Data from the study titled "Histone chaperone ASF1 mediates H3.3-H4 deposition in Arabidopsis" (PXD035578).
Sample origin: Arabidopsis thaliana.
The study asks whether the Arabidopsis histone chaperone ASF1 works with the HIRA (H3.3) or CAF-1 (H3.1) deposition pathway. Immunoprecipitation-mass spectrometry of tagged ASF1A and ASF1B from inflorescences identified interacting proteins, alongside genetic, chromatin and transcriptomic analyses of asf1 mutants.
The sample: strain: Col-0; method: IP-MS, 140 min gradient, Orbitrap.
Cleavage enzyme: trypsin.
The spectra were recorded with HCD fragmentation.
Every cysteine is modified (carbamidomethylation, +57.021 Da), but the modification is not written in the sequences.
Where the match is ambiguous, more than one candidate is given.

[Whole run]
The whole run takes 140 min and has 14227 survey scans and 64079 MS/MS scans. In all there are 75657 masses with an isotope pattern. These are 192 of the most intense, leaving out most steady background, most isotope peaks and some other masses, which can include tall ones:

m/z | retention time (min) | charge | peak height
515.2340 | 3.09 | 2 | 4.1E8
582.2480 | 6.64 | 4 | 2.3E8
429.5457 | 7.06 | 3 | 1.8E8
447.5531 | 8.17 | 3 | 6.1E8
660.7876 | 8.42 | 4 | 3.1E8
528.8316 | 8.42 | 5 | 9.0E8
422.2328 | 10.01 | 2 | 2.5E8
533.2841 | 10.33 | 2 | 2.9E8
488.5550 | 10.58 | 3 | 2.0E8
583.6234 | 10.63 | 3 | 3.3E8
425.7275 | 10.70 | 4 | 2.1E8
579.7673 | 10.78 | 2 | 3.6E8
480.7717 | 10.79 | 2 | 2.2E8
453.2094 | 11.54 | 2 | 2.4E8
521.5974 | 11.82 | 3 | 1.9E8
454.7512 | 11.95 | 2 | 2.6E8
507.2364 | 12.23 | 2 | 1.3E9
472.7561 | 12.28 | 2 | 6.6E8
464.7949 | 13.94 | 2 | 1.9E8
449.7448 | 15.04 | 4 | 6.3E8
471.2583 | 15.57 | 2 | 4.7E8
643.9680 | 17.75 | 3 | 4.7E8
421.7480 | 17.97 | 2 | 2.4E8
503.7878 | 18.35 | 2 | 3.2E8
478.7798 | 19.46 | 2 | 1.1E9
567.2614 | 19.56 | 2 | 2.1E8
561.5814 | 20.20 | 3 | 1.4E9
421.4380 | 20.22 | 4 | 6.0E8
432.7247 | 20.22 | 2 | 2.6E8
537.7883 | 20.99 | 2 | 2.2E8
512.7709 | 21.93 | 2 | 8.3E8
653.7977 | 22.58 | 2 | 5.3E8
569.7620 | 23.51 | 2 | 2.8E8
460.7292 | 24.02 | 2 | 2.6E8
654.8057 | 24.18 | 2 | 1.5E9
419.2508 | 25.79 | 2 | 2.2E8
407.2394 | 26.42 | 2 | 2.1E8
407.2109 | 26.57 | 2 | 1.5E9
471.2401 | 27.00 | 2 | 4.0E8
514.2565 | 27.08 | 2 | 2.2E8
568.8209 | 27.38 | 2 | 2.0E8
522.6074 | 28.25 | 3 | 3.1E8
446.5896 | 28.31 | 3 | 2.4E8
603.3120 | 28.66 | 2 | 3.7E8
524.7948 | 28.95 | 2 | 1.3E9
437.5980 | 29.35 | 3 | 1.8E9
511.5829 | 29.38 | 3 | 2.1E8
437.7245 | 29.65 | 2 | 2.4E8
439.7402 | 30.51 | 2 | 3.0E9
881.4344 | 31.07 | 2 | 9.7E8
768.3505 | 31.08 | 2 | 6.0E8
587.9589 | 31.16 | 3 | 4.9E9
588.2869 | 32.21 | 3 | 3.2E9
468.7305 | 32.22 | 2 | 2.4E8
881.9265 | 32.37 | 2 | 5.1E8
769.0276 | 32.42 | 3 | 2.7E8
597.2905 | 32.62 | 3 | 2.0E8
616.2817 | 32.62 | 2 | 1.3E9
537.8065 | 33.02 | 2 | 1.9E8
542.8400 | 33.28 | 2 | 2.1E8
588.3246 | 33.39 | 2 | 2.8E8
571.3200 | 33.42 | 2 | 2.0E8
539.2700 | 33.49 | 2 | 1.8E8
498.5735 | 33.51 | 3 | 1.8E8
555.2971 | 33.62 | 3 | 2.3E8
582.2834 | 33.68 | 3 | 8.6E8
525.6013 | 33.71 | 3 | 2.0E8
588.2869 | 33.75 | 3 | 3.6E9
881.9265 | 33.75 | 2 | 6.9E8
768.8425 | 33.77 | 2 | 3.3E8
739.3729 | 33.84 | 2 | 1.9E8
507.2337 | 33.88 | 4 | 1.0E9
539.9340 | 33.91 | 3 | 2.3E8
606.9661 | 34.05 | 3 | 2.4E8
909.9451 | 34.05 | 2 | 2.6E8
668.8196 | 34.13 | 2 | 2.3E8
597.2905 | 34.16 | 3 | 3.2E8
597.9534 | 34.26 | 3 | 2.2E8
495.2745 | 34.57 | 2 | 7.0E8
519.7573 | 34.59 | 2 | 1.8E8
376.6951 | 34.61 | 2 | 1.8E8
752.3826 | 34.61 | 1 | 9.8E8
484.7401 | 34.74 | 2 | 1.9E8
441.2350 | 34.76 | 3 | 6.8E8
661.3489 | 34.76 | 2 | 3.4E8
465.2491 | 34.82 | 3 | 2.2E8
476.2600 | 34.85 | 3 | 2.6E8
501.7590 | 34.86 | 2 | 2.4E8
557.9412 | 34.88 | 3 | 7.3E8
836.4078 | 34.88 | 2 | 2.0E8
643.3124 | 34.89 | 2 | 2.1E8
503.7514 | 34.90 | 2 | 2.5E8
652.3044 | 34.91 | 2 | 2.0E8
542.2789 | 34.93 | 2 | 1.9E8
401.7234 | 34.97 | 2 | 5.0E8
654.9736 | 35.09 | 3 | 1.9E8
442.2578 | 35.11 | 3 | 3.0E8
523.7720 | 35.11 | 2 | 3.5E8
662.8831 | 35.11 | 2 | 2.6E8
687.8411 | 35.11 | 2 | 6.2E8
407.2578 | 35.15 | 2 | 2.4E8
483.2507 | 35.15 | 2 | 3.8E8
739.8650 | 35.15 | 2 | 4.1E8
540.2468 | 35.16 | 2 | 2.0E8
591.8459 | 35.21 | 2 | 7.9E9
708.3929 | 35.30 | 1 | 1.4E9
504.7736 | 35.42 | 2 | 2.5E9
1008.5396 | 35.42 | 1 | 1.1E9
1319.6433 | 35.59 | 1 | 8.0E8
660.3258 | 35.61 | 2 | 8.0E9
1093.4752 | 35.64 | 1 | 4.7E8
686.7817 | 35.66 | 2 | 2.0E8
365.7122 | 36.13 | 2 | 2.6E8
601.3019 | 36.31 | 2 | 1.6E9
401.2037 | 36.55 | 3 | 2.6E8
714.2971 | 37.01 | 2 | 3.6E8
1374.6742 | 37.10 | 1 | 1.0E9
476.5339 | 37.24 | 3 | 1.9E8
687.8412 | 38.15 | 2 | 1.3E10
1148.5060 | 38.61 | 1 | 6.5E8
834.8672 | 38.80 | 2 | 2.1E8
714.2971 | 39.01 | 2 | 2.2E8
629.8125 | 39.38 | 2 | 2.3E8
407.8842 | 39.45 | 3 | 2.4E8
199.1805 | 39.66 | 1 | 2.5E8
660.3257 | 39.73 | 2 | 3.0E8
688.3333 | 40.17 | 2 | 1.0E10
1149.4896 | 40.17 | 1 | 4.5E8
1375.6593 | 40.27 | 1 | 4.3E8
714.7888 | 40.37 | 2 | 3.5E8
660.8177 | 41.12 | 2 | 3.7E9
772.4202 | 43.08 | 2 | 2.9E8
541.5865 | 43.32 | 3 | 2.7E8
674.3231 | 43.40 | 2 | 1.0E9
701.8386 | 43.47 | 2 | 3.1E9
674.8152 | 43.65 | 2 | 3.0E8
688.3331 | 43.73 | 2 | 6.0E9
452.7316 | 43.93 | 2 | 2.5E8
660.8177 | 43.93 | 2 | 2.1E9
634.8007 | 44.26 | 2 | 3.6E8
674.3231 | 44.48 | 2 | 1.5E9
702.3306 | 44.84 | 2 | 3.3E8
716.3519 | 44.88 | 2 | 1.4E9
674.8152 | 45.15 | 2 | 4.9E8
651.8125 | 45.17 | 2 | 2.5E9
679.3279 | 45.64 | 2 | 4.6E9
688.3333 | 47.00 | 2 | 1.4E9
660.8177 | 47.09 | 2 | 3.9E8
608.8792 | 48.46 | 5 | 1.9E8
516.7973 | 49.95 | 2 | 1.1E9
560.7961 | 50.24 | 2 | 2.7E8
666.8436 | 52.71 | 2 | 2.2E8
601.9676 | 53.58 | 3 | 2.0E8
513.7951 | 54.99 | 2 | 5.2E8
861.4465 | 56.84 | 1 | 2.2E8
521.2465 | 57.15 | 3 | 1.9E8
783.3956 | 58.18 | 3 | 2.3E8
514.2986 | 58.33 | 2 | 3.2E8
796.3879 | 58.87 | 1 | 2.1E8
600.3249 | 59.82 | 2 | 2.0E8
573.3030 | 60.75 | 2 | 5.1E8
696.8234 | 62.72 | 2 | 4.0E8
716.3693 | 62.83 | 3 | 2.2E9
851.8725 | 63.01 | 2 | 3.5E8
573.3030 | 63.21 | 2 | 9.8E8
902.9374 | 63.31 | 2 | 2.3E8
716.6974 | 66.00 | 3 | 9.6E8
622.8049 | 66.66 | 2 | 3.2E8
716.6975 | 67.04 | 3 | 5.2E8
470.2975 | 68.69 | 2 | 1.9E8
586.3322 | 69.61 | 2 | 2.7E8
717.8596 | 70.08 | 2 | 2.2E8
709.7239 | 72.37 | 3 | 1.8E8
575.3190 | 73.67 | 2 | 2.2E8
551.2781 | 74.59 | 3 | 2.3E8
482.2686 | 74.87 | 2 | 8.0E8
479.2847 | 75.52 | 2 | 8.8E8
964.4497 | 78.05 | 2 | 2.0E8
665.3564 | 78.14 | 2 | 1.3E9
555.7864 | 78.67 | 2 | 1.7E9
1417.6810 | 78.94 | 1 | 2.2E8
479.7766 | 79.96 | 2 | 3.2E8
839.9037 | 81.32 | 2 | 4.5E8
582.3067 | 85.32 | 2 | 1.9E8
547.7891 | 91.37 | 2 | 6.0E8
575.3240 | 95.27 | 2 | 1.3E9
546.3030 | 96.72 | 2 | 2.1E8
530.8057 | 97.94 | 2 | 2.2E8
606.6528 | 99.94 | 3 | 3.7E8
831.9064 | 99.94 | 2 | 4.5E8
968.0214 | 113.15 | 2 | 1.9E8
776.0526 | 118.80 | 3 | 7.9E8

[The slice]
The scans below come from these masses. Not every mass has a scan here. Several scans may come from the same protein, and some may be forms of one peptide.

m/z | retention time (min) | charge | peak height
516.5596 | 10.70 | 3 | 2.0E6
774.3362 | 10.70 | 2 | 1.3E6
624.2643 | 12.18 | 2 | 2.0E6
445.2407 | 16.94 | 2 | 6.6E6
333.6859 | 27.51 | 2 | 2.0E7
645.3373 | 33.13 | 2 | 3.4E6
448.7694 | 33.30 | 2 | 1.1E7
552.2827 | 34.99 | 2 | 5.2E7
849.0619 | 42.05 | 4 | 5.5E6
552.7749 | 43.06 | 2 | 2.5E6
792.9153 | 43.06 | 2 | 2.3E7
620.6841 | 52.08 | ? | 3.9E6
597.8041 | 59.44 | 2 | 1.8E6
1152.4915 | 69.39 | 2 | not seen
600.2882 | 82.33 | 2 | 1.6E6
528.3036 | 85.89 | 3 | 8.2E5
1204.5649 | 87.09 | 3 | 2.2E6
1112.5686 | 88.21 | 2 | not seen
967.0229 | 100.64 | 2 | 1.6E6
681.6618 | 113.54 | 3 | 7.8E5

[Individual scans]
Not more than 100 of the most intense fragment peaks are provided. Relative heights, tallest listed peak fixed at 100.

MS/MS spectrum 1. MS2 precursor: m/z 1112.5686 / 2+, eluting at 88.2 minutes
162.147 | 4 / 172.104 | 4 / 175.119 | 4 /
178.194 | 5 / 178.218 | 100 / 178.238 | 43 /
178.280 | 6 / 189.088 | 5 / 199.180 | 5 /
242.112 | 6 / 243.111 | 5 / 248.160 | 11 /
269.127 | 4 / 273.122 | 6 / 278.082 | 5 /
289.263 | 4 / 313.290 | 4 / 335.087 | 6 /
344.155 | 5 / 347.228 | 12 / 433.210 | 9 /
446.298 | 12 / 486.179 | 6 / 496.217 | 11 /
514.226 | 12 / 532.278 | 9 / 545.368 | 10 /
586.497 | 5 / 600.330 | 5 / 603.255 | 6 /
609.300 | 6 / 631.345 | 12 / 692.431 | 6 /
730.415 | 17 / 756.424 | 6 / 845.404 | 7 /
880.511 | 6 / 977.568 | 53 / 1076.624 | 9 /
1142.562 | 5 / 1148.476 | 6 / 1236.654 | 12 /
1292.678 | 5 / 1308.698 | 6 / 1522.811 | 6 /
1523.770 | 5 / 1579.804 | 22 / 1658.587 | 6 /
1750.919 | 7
What each peak is: 248.160: y2 +TK, 347.228: y3 +V, 446.298: y4 +V, 545.368: y5 +V, 692.431: y6 +F, 880.511: y8 +ST, 977.568: y9 +P, 1076.624: y10 +V, 1236.654: y11 +C, 1522.811: y15, 1579.804: y16 +G, 189.088: b2 +ST, 242.112: b3-H2O, 514.226: b7-H2O, 433.210: PSTF internal, 532.278: PSTFV internal, 631.345: PSTFVV internal
Rank 1: STASGAGIGGGTACVPSTFVVVTK
Estimated probability: 99%
Not ruled out: none in contention

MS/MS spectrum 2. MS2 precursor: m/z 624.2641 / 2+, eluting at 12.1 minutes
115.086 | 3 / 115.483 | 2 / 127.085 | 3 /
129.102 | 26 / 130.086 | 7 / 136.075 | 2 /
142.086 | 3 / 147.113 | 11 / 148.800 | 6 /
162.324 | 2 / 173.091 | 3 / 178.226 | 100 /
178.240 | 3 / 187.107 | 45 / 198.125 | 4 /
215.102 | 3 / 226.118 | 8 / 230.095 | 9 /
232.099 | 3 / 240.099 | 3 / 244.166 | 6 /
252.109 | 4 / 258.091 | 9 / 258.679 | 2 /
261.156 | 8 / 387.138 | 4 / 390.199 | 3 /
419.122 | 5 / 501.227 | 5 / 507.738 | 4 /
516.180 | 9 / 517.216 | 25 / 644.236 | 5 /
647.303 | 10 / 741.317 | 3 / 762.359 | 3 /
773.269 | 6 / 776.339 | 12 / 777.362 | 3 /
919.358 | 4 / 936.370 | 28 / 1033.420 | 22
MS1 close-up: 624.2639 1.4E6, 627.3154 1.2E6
What each peak is: 147.113: y1 +K, 261.156: y2 +N, 390.199: y3 +E, 647.303: y5 +EQ, 776.339: y6 +E, 936.370: y7 +C, 1033.420: y8 +P, 517.216: y8^2, 215.102: b2 +DV, 129.102: y1-H2O, 130.086: y1-NH3, 501.227: y4-NH3, 187.107: a2, 230.095: PC-CO internal, 258.091: PC internal, 419.122: CEE internal, 644.236: PCEEQ internal
Rank 1: DVPCEEQENK
Estimated probability: 99%
Not ruled out: none in contention

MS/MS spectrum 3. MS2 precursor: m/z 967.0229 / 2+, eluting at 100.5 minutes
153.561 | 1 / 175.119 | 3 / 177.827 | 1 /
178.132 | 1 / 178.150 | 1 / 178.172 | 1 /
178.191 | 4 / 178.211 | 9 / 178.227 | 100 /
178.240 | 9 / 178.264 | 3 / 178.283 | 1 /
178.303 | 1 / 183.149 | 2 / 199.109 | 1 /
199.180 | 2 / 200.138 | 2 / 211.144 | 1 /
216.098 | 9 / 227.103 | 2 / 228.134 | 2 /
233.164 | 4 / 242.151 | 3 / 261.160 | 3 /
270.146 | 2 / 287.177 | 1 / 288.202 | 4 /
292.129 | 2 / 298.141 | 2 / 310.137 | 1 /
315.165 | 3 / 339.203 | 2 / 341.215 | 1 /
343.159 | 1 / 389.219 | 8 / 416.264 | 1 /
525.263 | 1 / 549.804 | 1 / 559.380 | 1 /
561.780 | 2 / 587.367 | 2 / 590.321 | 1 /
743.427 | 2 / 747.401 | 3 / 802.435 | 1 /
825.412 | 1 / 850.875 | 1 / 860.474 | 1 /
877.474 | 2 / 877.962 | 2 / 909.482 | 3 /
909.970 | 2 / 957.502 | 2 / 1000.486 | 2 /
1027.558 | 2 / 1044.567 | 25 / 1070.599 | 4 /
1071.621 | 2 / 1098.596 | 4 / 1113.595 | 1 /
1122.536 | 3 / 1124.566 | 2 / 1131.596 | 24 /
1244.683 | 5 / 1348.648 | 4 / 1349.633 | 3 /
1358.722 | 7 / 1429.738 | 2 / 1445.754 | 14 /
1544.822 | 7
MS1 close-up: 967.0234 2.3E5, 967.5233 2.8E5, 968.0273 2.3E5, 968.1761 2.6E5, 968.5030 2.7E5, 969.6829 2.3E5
What each peak is: 175.119: y1 +R, 288.202: y2 +L, 416.264: y3 +Q, 747.401: y6 +TTE, 860.474: y7 +L, 1044.567: y9 +PS, 1131.596: y10 +S, 1244.683: y11 +L, 1358.722: y12 +N, 1445.754: y13 +S, 1544.822: y14 +V, 261.160: b2 +FL, 389.219: b3 +Q, 802.435: b7, 1113.595: y10-H2O, 233.164: a2, 315.165: QVS internal, 341.215: LQV internal
Rank 1: FLQVSNLSPSLTTEQLR
Estimated probability: 99%
Not ruled out: none in contention

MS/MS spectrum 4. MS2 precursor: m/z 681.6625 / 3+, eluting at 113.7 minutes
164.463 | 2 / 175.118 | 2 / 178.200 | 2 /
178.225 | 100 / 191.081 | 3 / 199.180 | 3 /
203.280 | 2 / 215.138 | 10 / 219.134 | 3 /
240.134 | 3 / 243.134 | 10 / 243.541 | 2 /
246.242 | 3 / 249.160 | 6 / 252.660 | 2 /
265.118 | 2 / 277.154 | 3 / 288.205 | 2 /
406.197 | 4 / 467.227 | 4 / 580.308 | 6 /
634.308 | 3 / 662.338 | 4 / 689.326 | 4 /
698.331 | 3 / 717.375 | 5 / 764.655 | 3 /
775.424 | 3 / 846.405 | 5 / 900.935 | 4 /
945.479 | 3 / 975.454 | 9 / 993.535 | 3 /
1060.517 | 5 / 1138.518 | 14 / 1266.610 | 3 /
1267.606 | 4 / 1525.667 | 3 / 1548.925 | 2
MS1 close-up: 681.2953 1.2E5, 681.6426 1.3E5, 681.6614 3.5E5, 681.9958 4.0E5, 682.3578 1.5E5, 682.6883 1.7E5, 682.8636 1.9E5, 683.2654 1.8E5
What each peak is: no assignments
Rank 1: unassigned

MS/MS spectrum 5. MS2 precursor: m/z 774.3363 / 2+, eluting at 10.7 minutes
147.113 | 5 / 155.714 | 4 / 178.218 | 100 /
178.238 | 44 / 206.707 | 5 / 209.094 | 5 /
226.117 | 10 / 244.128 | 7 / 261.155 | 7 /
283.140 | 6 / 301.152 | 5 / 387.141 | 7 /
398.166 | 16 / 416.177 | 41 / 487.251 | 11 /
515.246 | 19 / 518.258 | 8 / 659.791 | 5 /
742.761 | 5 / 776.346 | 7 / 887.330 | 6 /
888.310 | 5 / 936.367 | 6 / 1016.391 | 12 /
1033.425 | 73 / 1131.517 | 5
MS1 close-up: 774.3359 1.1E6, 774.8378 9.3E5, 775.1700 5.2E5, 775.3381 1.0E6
Relative to scan 2, this peptide measures about 300.14 Da heavier. Shared peaks include that scan's y1, y2, y6, y7 and y8. Moved by the same mass: scan 2's b2 to 515.246 (b5 here).
What each peak is: 147.113: y1 +K, 261.155: y2 +N, 518.258: y4 +QE, 776.346: y6 +EE, 936.367: y7 +C, 1033.425: y8 +P, 301.152: b3 +GDK, 416.177: b4 +D, 515.246: b5 +V, 244.128: y2-NH3, 1016.391: y8-NH3, 283.140: b3-H2O, 398.166: b4-H2O, 487.251: a5
Rank 1: GDKDVPCEEQENK
Estimated probability: 99%
Not ruled out: none in contention

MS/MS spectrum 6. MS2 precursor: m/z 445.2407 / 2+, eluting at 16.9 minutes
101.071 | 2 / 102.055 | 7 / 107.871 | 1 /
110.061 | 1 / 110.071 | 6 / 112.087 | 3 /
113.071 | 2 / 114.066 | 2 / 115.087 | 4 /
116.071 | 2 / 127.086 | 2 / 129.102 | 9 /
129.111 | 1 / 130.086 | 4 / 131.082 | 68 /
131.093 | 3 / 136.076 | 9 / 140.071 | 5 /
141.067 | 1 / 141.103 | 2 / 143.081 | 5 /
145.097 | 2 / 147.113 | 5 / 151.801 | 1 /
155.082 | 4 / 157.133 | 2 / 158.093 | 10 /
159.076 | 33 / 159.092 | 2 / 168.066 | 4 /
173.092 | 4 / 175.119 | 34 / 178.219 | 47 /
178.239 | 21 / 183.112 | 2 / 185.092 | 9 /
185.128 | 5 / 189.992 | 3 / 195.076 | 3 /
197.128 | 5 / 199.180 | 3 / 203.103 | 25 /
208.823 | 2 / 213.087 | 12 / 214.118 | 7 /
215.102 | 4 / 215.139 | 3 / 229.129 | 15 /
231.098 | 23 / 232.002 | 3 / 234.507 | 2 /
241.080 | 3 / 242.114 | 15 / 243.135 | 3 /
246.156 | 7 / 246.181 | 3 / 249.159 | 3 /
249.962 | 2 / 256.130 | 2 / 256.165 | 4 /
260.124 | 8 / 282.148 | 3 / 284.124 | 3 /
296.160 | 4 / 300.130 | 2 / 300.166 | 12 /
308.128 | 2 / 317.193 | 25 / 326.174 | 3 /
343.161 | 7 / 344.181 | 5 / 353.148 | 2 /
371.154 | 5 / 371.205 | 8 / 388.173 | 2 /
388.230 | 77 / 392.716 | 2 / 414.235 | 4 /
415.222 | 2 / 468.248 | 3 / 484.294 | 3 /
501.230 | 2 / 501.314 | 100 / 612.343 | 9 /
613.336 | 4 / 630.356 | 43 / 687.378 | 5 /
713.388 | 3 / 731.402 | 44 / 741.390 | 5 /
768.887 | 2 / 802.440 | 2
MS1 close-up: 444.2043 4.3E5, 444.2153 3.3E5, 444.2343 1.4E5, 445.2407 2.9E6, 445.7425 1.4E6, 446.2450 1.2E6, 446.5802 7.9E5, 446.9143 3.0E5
What each peak is: 175.119: y1 +R, 246.156: y2 +A, 317.193: y3 +A, 388.230: y4 +A, 501.314: y5 +L, 630.356: y6 +E, 731.402: y7 +T, 802.440: y8 +A, 159.076: b2 +SA, 260.124: b3 +T, 158.093: y1-NH3, 229.129: y2-NH3, 300.166: y3-NH3, 371.205: y4-NH3, 612.343: y6-H2O, 613.336: y6-NH3, 713.388: y7-H2O, 392.716: y8-H2O^2, 141.067: b2-H2O, 242.114: b3-H2O, 371.154: b4-H2O, 131.082: a2, 115.087: AA-CO internal, 143.081: AA internal, 145.097: AT-CO internal, 155.082: AT-H2O internal, 157.133: LA-CO internal, 173.092: AT internal, 185.128: LA internal, 203.103: TE-CO internal, 213.087: TE-H2O internal, 214.118: AAA internal, 215.139: EL-CO internal, 231.098: TE internal, 243.135: EL internal, 256.165: LAA internal, 326.174: TEL-H2O internal, 344.181: TEL internal, 102.055: imm E, 112.087: imm R-NH3
Rank 1: SATELAAAR
Estimated probability: 99%
Not ruled out: none in contention

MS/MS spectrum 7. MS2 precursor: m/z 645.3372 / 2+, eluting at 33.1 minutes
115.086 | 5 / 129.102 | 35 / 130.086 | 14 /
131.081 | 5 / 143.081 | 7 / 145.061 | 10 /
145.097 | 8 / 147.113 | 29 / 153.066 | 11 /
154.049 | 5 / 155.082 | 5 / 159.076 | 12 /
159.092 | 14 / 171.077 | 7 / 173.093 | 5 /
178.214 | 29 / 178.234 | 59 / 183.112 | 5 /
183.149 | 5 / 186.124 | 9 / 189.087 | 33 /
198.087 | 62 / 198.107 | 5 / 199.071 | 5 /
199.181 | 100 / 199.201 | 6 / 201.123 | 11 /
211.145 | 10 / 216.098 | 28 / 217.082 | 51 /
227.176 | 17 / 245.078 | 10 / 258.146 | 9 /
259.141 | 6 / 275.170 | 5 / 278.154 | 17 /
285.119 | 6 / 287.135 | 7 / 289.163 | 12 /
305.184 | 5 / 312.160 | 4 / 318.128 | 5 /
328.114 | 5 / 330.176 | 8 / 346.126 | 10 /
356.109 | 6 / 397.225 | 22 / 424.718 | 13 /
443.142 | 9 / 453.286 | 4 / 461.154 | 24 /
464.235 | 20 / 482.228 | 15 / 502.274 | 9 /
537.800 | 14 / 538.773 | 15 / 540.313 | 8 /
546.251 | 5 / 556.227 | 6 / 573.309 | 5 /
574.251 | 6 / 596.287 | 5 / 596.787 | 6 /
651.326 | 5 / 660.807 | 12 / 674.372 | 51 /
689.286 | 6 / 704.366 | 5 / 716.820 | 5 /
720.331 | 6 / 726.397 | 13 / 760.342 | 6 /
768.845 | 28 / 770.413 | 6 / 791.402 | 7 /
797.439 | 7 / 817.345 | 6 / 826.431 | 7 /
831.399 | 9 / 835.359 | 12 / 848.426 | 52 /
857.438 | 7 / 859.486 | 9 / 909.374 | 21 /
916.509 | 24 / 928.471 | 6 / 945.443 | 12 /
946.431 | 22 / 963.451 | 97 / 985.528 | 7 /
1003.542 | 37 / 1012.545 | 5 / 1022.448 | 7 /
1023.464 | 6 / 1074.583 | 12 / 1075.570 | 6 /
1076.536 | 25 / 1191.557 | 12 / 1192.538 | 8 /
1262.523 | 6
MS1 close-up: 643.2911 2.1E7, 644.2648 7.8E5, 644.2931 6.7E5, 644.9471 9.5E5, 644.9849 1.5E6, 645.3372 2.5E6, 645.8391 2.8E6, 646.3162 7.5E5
What each peak is: 147.113: y1 +K, 278.154: y2 +M, 464.235: y3 +W, 674.372: y5 +PI, 859.486: y7 +GK, 916.509: y8 +G, 1003.542: y9 +S, 502.274: y9^2, 1074.583: y10 +A, 537.800: y10^2, 573.309: y11^2 +A, 145.061: b2 +GS, 216.098: b3 +A, 287.135: b4 +A, 826.431: b10, 129.102: y1-H2O, 130.086: y1-NH3, 985.528: y9-H2O, 198.087: b3-H2O, 259.141: a4, 330.176: SGGK internal, 397.225: PIW internal, 159.092: imm W
Rank 1: GSAASGGKPIWMK
Estimated probability: 99%
Not ruled out: none in contention

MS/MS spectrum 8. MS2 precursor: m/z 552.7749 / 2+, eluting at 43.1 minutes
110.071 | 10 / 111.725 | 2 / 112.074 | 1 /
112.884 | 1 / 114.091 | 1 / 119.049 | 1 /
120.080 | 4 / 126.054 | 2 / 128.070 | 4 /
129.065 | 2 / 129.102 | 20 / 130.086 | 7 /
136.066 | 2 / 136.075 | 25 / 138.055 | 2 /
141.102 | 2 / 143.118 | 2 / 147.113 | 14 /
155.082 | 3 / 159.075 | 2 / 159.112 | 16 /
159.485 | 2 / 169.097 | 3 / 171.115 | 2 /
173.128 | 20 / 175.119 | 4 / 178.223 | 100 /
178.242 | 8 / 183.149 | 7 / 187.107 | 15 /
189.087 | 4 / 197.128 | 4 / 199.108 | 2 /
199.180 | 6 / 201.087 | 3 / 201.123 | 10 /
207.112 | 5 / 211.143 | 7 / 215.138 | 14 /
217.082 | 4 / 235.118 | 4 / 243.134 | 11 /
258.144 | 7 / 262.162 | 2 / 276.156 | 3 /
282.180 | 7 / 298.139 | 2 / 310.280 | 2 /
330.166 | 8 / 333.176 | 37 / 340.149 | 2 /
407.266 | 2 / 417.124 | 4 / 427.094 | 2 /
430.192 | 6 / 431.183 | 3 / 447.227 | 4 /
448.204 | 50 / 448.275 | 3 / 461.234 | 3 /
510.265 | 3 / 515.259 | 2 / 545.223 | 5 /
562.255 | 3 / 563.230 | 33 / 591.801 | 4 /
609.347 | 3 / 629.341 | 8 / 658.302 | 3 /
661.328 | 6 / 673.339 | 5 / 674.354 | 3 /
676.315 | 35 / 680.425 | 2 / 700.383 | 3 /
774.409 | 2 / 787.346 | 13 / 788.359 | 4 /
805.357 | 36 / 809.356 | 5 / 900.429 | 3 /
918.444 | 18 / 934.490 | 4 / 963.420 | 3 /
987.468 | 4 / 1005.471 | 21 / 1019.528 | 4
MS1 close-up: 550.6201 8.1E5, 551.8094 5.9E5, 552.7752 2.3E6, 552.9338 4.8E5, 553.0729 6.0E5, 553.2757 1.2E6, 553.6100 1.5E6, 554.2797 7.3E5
What each peak is: 147.113: y1 +K, 276.156: y2 +E, 333.176: y3 +G, 448.204: y4 +N[Deamidated], 563.230: y5 +D, 676.315: y6 +I, 805.357: y7 +E, 918.444: y8 +I, 1005.471: y9 +S, 187.107: b2 +VS, 129.102: y1-H2O, 130.086: y1-NH3, 258.144: y2-H2O, 430.192: y4-H2O, 545.223: y5-H2O, 658.302: y6-H2O, 787.346: y7-H2O, 900.429: y8-H2O, 987.468: y9-H2O, 169.097: b2-H2O, 282.180: b3-H2O, 159.112: a2, 173.128: SI-CO internal, 201.123: SI internal, 215.138: IE-CO internal, 243.134: IE internal, 330.166: SIE internal, 417.124: DN[Deamidated]GE internal
Rank 1: VSIEIDN[Deamidated]GEK
Estimated probability: 99%
Not ruled out: none in contention

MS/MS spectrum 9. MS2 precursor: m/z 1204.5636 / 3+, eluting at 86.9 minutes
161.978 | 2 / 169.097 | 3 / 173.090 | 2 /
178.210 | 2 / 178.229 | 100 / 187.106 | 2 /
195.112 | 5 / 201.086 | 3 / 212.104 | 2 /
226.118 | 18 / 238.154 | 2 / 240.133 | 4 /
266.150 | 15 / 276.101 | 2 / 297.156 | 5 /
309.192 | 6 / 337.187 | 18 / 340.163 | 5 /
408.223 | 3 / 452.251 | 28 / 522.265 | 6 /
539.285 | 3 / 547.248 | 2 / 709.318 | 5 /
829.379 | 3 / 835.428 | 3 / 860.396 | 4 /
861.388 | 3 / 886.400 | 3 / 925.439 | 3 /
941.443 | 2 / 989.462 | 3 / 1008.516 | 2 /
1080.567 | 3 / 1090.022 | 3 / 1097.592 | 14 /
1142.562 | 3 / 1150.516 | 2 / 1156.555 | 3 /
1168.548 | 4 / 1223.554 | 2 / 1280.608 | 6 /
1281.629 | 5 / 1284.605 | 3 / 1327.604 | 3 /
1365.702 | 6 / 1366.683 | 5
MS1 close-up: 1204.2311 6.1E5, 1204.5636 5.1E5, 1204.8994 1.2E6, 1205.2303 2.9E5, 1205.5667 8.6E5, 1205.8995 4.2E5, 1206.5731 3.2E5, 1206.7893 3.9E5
What each peak is: no assignments
Rank 1: none found

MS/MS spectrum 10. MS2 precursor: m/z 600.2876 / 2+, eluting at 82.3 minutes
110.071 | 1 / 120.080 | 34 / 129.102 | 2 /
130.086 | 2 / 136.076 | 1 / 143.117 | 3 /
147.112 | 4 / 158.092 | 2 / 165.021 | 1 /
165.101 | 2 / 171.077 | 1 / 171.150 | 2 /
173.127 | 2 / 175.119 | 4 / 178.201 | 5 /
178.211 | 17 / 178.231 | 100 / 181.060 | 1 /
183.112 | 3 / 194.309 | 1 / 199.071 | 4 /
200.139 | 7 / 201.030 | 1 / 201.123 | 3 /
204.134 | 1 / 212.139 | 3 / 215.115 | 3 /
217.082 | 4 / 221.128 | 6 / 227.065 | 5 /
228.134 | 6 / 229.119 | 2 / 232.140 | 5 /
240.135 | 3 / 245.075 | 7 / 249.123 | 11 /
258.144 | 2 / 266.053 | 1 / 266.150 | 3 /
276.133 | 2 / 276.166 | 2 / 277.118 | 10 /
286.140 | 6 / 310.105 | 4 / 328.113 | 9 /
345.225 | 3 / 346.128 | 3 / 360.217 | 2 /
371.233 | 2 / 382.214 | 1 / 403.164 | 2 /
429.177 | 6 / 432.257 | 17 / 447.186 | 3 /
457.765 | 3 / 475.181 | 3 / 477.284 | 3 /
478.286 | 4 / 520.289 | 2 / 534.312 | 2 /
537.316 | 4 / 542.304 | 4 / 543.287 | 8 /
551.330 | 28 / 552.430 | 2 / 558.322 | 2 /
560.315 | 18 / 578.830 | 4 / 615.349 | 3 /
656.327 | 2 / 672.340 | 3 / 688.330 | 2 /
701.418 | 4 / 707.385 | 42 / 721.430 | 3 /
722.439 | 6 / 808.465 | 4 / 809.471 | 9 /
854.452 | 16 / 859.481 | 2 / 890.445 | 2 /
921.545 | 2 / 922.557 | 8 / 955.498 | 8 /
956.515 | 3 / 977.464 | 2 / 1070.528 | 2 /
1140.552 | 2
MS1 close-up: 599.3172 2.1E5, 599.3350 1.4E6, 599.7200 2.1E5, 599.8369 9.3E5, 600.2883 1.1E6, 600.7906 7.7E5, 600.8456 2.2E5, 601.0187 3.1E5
What each peak is: 175.119: y1 +R, 232.140: y2 +G, 345.225: y3 +L, 432.257: y4 +S, 560.315: y5 +Q, 707.385: y6 +F, 854.452: y7 +F, 955.498: y8 +T, 1070.528: y9 +D, 245.075: b2 +ED, 346.128: b3 +T, 158.092: y1-NH3, 215.115: y2-NH3, 542.304: y5-H2O, 543.287: y5-NH3, 227.065: b2-H2O, 328.113: b3-H2O, 475.181: b4-H2O, 217.082: a2, 240.135: SLG-H2O internal, 258.144: SLG internal, 120.080: imm F
Rank 1: EDTFFQSLGR
Estimated probability: 99%
Not ruled out: none in contention

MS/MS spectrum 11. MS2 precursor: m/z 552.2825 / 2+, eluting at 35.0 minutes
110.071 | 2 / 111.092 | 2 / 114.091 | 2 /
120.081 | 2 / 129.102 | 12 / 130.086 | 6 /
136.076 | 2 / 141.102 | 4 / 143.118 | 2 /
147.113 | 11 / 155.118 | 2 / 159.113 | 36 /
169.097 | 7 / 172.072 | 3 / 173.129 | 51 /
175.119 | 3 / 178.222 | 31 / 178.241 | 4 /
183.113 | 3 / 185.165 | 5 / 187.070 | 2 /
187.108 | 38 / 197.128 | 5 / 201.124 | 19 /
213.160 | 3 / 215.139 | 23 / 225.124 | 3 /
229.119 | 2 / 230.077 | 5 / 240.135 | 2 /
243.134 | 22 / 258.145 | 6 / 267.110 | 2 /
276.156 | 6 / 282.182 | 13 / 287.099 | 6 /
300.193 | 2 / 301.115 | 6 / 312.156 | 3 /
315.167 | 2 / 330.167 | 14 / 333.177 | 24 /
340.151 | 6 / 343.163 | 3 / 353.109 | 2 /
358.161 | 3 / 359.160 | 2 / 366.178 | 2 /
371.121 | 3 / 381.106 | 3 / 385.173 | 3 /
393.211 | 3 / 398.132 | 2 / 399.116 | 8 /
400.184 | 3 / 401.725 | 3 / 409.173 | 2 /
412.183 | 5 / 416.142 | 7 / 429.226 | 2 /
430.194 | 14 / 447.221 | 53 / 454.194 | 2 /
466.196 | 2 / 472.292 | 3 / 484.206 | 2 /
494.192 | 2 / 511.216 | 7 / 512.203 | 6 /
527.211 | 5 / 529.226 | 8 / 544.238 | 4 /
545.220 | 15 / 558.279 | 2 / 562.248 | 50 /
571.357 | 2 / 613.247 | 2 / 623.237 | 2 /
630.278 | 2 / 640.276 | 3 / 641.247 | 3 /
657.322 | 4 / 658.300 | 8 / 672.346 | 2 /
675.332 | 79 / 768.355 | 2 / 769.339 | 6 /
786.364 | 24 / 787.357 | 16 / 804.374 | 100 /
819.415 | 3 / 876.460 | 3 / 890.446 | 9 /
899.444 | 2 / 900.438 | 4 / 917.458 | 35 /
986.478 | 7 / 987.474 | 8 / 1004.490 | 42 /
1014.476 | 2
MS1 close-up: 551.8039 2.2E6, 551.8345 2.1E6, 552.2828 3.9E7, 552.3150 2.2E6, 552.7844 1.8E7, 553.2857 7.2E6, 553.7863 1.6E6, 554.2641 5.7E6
Relative to scan 8, the neutral mass is about 0.98 Da lighter. The peaks in common include scan 8's b2, y1, y2 and y3. Shifted by that mass: scan 8's y4 to 447.221, y5 to 562.248, y6 to 675.332, y7 to 804.374, y8 to 917.458.
What each peak is: 147.113: y1 +K, 276.156: y2 +E, 333.177: y3 +G, 447.221: y4 +N, 562.248: y5 +D, 675.332: y6 +I, 804.374: y7 +E, 917.458: y8 +I, 1004.490: y9 +S, 187.108: b2 +VS, 300.193: b3 +I, 129.102: y1-H2O, 130.086: y1-NH3, 258.145: y2-H2O, 315.167: y3-H2O, 430.194: y4-NH3, 544.238: y5-H2O, 545.220: y5-NH3, 657.322: y6-H2O, 658.300: y6-NH3, 786.364: y7-H2O, 899.444: y8-H2O, 900.438: y8-NH3, 986.478: y9-H2O, 169.097: b2-H2O, 282.182: b3-H2O, 159.113: a2, 172.072: NG internal, 173.129: SI-CO internal, 183.113: SI-H2O internal, 187.070: GE internal, 201.124: SI internal, 215.139: IE-CO internal, 225.124: IE-H2O internal, 229.119: ID internal, 230.077: DN internal, 243.134: IE internal, 287.099: DNG internal, 301.115: NGE internal, 312.156: SIE-H2O internal, 330.167: SIE internal, 340.151: EID-H2O internal, 343.163: IDN internal, 358.161: EID internal, 400.184: IDNG internal, 416.142: DNGE internal, 987.474: y9-H2O M+1
Rank 1: VSIEIDNGEK
Estimated probability: 99%
Not ruled out: none in contention

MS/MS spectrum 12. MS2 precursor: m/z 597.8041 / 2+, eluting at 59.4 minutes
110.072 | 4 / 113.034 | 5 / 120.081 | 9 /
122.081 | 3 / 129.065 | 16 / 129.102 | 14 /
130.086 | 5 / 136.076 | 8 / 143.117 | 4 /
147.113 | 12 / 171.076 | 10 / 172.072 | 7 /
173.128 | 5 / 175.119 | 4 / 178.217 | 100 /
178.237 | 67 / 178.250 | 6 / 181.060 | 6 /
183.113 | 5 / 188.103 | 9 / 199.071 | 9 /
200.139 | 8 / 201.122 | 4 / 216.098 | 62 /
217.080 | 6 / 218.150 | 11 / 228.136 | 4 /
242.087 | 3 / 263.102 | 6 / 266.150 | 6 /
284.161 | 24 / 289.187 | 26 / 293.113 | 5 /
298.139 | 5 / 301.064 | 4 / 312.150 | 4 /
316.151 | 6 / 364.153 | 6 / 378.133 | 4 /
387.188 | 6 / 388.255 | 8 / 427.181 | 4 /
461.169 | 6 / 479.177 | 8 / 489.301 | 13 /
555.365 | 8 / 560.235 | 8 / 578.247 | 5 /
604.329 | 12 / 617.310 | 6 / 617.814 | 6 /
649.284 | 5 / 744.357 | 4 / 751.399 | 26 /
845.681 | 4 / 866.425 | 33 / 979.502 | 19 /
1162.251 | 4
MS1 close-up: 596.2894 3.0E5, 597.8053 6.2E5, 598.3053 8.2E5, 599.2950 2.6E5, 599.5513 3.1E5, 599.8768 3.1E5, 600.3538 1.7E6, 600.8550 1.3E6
What each peak is: 147.113: y1 +K, 218.150: y2 +A, 289.187: y3 +A, 388.255: y4 +V, 489.301: y5 +T, 604.329: y6 +D, 751.399: y7 +F, 866.425: y8 +D, 979.502: y9 +L, 216.098: b2 +TN, 129.102: y1-H2O, 130.086: y1-NH3, 200.139: y2-H2O, 201.122: y2-NH3, 199.071: b2-NH3, 427.181: b4-NH3, 188.103: a2, 298.139: DTV-H2O internal, 316.151: DTV internal, 387.188: DTVA internal, 479.177: DFDT internal, 120.081: imm F
Rank 1: TNLDFDTVAAK
Estimated probability: 99%
Not ruled out: none in contention

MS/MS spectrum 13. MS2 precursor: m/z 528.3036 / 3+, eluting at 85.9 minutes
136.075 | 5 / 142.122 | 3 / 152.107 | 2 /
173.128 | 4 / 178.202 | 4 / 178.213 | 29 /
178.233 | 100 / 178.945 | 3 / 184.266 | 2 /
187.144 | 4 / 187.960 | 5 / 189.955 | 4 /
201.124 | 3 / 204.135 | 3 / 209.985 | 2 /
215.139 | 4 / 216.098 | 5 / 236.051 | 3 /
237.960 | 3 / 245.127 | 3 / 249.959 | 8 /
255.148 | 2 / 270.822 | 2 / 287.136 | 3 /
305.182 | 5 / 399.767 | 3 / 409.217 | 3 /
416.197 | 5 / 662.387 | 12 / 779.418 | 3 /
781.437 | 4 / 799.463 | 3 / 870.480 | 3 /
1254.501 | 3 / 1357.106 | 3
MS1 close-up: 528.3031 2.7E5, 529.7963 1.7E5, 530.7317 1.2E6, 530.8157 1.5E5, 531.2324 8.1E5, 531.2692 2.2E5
What each peak is: 204.135: y2 +GK, 305.182: y3 +T, 662.387: y6 +PFI, 870.480: y8 +AH, 215.139: b2 +LT, 201.124: y4-NH3^2, 781.437: y7-H2O, 187.144: a2
Rank 1: LTVSQALAHPFITGK
Estimated probability: 85%
Not ruled out: something unlisted (confidence 15%)

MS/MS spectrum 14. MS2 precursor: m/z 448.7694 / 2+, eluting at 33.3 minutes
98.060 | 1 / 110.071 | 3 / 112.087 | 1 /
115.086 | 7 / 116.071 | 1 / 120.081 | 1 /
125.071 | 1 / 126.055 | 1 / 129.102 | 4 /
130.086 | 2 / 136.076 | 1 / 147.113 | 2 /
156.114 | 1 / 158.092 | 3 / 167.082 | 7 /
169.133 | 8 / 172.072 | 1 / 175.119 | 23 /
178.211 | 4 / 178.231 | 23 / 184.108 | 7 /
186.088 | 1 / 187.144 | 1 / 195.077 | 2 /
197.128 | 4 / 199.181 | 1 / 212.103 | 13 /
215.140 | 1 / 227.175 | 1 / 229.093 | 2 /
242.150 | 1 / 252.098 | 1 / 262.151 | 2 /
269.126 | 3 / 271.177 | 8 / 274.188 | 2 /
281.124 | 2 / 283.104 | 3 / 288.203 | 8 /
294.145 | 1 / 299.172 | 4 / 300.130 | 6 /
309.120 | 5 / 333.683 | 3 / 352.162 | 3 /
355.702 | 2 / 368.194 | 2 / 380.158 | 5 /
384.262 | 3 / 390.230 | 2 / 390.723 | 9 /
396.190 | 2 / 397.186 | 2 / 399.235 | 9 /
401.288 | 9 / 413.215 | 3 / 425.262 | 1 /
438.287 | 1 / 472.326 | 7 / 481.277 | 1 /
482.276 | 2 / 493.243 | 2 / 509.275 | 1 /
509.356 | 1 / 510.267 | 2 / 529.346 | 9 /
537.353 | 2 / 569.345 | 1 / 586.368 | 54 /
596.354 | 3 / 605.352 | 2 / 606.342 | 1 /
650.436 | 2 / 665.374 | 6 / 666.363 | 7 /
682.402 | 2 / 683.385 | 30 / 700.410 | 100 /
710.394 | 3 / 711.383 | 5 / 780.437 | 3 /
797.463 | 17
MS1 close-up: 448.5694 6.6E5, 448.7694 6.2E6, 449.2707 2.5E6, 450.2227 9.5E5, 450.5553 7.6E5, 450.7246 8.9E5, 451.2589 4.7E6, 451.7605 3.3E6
What each peak is: 175.119: y1 +R, 288.203: y2 +I, 401.288: y3 +L, 472.326: y4 +A, 529.346: y5 +G, 586.368: y6 +G, 700.410: y7 +N, 797.463: y8 +P, 399.235: y8^2, 197.128: b2 +VP, 368.194: b4 +NG, 158.092: y1-NH3, 271.177: y2-NH3, 384.262: y3-NH3, 569.345: y6-NH3, 683.385: y7-NH3, 780.437: y8-NH3, 390.723: y8-NH3^2, 294.145: b3-NH3, 169.133: a2, 172.072: NG internal, 184.108: PN-CO internal, 186.088: GGA internal, 199.181: LI-CO internal, 212.103: PN internal, 227.175: LI internal, 229.093: NGG internal, 242.150: GAL internal, 269.126: PNG internal, 299.172: GGAL internal, 300.130: NGGA internal, 397.186: PNGGA internal, 510.267: PNGGAL internal, 112.087: imm R-NH3
Rank 1: VPNGGALIR
Estimated probability: 99%
Not ruled out: none in contention

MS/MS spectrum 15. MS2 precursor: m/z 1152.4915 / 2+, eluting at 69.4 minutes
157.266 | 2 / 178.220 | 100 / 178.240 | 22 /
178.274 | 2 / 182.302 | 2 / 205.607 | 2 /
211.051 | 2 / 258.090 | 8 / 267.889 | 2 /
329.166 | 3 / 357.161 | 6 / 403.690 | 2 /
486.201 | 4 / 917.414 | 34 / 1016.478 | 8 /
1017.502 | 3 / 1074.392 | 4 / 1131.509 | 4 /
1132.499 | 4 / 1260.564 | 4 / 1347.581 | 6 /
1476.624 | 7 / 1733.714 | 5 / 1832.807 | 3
What each peak is: 917.414: y7, 1016.478: y8 +V, 1131.509: y9 +D, 1260.564: y10 +E, 1347.581: y11 +S, 1476.624: y12 +E, 1733.714: y14 +EQ, 1832.807: y15 +V, 357.161: VPC internal, 486.201: PCVE internal
Rank 1: DVPCVEQESEDVPCVEQER
Estimated probability: 90%
Not ruled out: none in contention

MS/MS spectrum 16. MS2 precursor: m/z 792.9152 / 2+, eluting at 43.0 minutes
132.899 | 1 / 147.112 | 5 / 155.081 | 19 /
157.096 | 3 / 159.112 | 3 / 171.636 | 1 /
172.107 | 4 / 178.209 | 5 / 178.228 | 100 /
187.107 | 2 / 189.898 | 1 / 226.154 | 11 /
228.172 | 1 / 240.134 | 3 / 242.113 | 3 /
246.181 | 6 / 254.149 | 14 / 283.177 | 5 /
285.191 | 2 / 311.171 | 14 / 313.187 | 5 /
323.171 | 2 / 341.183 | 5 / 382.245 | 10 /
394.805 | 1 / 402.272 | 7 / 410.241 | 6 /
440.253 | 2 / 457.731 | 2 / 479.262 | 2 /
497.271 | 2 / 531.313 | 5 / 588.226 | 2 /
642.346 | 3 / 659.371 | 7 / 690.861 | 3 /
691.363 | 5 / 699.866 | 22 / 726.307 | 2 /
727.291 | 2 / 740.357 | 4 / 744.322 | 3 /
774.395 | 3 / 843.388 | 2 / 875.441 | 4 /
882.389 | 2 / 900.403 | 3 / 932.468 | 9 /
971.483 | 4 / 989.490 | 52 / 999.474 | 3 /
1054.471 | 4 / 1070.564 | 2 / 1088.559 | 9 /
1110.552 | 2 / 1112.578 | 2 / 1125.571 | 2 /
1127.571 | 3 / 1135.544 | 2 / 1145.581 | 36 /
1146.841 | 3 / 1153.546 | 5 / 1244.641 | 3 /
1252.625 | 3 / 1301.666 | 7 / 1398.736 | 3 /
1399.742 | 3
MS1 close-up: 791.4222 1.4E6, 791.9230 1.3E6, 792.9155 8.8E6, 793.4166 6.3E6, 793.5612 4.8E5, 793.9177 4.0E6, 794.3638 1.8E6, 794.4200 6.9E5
What each peak is: 147.112: y1 +K, 246.181: y2 +V, 402.272: y4 +GV, 531.313: y5 +E, 659.371: y6 +Q, 774.395: y7 +D, 875.441: y8 +T, 932.468: y9 +G, 989.490: y10 +G, 1088.559: y11 +V, 1145.581: y12 +G, 1244.641: y13 +V, 1301.666: y14 +G, 1398.736: y15 +P, 699.866: y15^2, 187.107: b2 +VS, 341.183: b4 +PG, 440.253: b5 +V, 497.271: b6 +G, 228.172: y2-H2O, 642.346: y6-NH3, 457.731: y9-H2O^2, 971.483: y10-H2O, 1127.571: y12-H2O, 690.861: y15-H2O^2, 323.171: b4-H2O, 479.262: b6-H2O, 159.112: a2, 313.187: a4, 155.081: PG internal, 157.096: GV internal, 242.113: SPG internal, 254.149: PGV internal, 311.171: PGVG internal, 410.241: PGVGV internal, 691.363: y15-H2O^2 M+1, 1399.742: y15 M+1
Rank 1: VSPGVGVGGTDQEGVVK
Estimated probability: 99%
Not ruled out: none in contention

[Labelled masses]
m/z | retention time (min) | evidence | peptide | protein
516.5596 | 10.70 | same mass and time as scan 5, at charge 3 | GDKDVPCEEQENK | GPL3
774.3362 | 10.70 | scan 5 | GDKDVPCEEQENK | GPL3
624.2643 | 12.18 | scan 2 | DVPCEEQENK | GPL3
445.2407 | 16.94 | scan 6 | SATELAAAR | RNA recognition motif (RRM)-containing protein (Q9LIR7)
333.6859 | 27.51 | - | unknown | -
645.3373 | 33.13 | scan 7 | GSAASGGKPIWMK | RNA recognition motif (RRM)-containing protein (Q9LIR7)
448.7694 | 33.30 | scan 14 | VPNGGALIR | RNA recognition motif (RRM)-containing protein (Q9LIR7)
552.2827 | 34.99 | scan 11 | VSIEIDNGEK | GPL3
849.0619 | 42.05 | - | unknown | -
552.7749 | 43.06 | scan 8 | VSIEIDN[Deamidated]GEK | GPL3
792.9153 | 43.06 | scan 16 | VSPGVGVGGTDQEGVVK | RNA recognition motif (RRM)-containing protein (Q9LIR7)
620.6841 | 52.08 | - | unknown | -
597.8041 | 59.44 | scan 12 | TNLDFDTVAAK | Serine/threonine-protein kinase PRP4 homolog (A0A5S9XH86)
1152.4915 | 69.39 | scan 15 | DVPCVEQESEDVPCVEQER | GPL3
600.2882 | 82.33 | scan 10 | EDTFFQSLGR | GPL3
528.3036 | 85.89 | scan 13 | LTVSQALAHPFITGK | Serine/threonine-protein kinase PRP4 homolog (A0A5S9XH86)
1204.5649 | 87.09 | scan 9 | unknown | -
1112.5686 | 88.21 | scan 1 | STASGAGIGGGTACVPSTFVVVTK | RNA recognition motif (RRM)-containing protein (Q9LIR7)
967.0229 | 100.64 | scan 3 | FLQVSNLSPSLTTEQLR | RNA recognition motif (RRM)-containing protein (Q9LIR7)
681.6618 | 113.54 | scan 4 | unknown | -

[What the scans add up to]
- Scans 1, 3, 6, 7, 14 and 16: 6 peptides of RNA recognition motif (RRM)-containing protein (Q9LIR7). These scans cover residues 6-18, 94-117, 124-132, 135-151, 352-368 and 475-483 of its 1006 residues.
- Scans 2, 5, 8, 10, 11 and 15: 5 peptides of GLABROUS1 enhancer-binding protein-like 3 (GPL3, Q9SJM4). These scans cover residues 216-244, 267-279 and 352-361 of its 414 residues.
- Scans 12 and 13: 2 peptides of Serine/threonine-protein kinase PRP4 homolog (C24_LOCUS13896, A0A5S9XH86). These scans cover residues 515-525 and 921-935 of its 935 residues.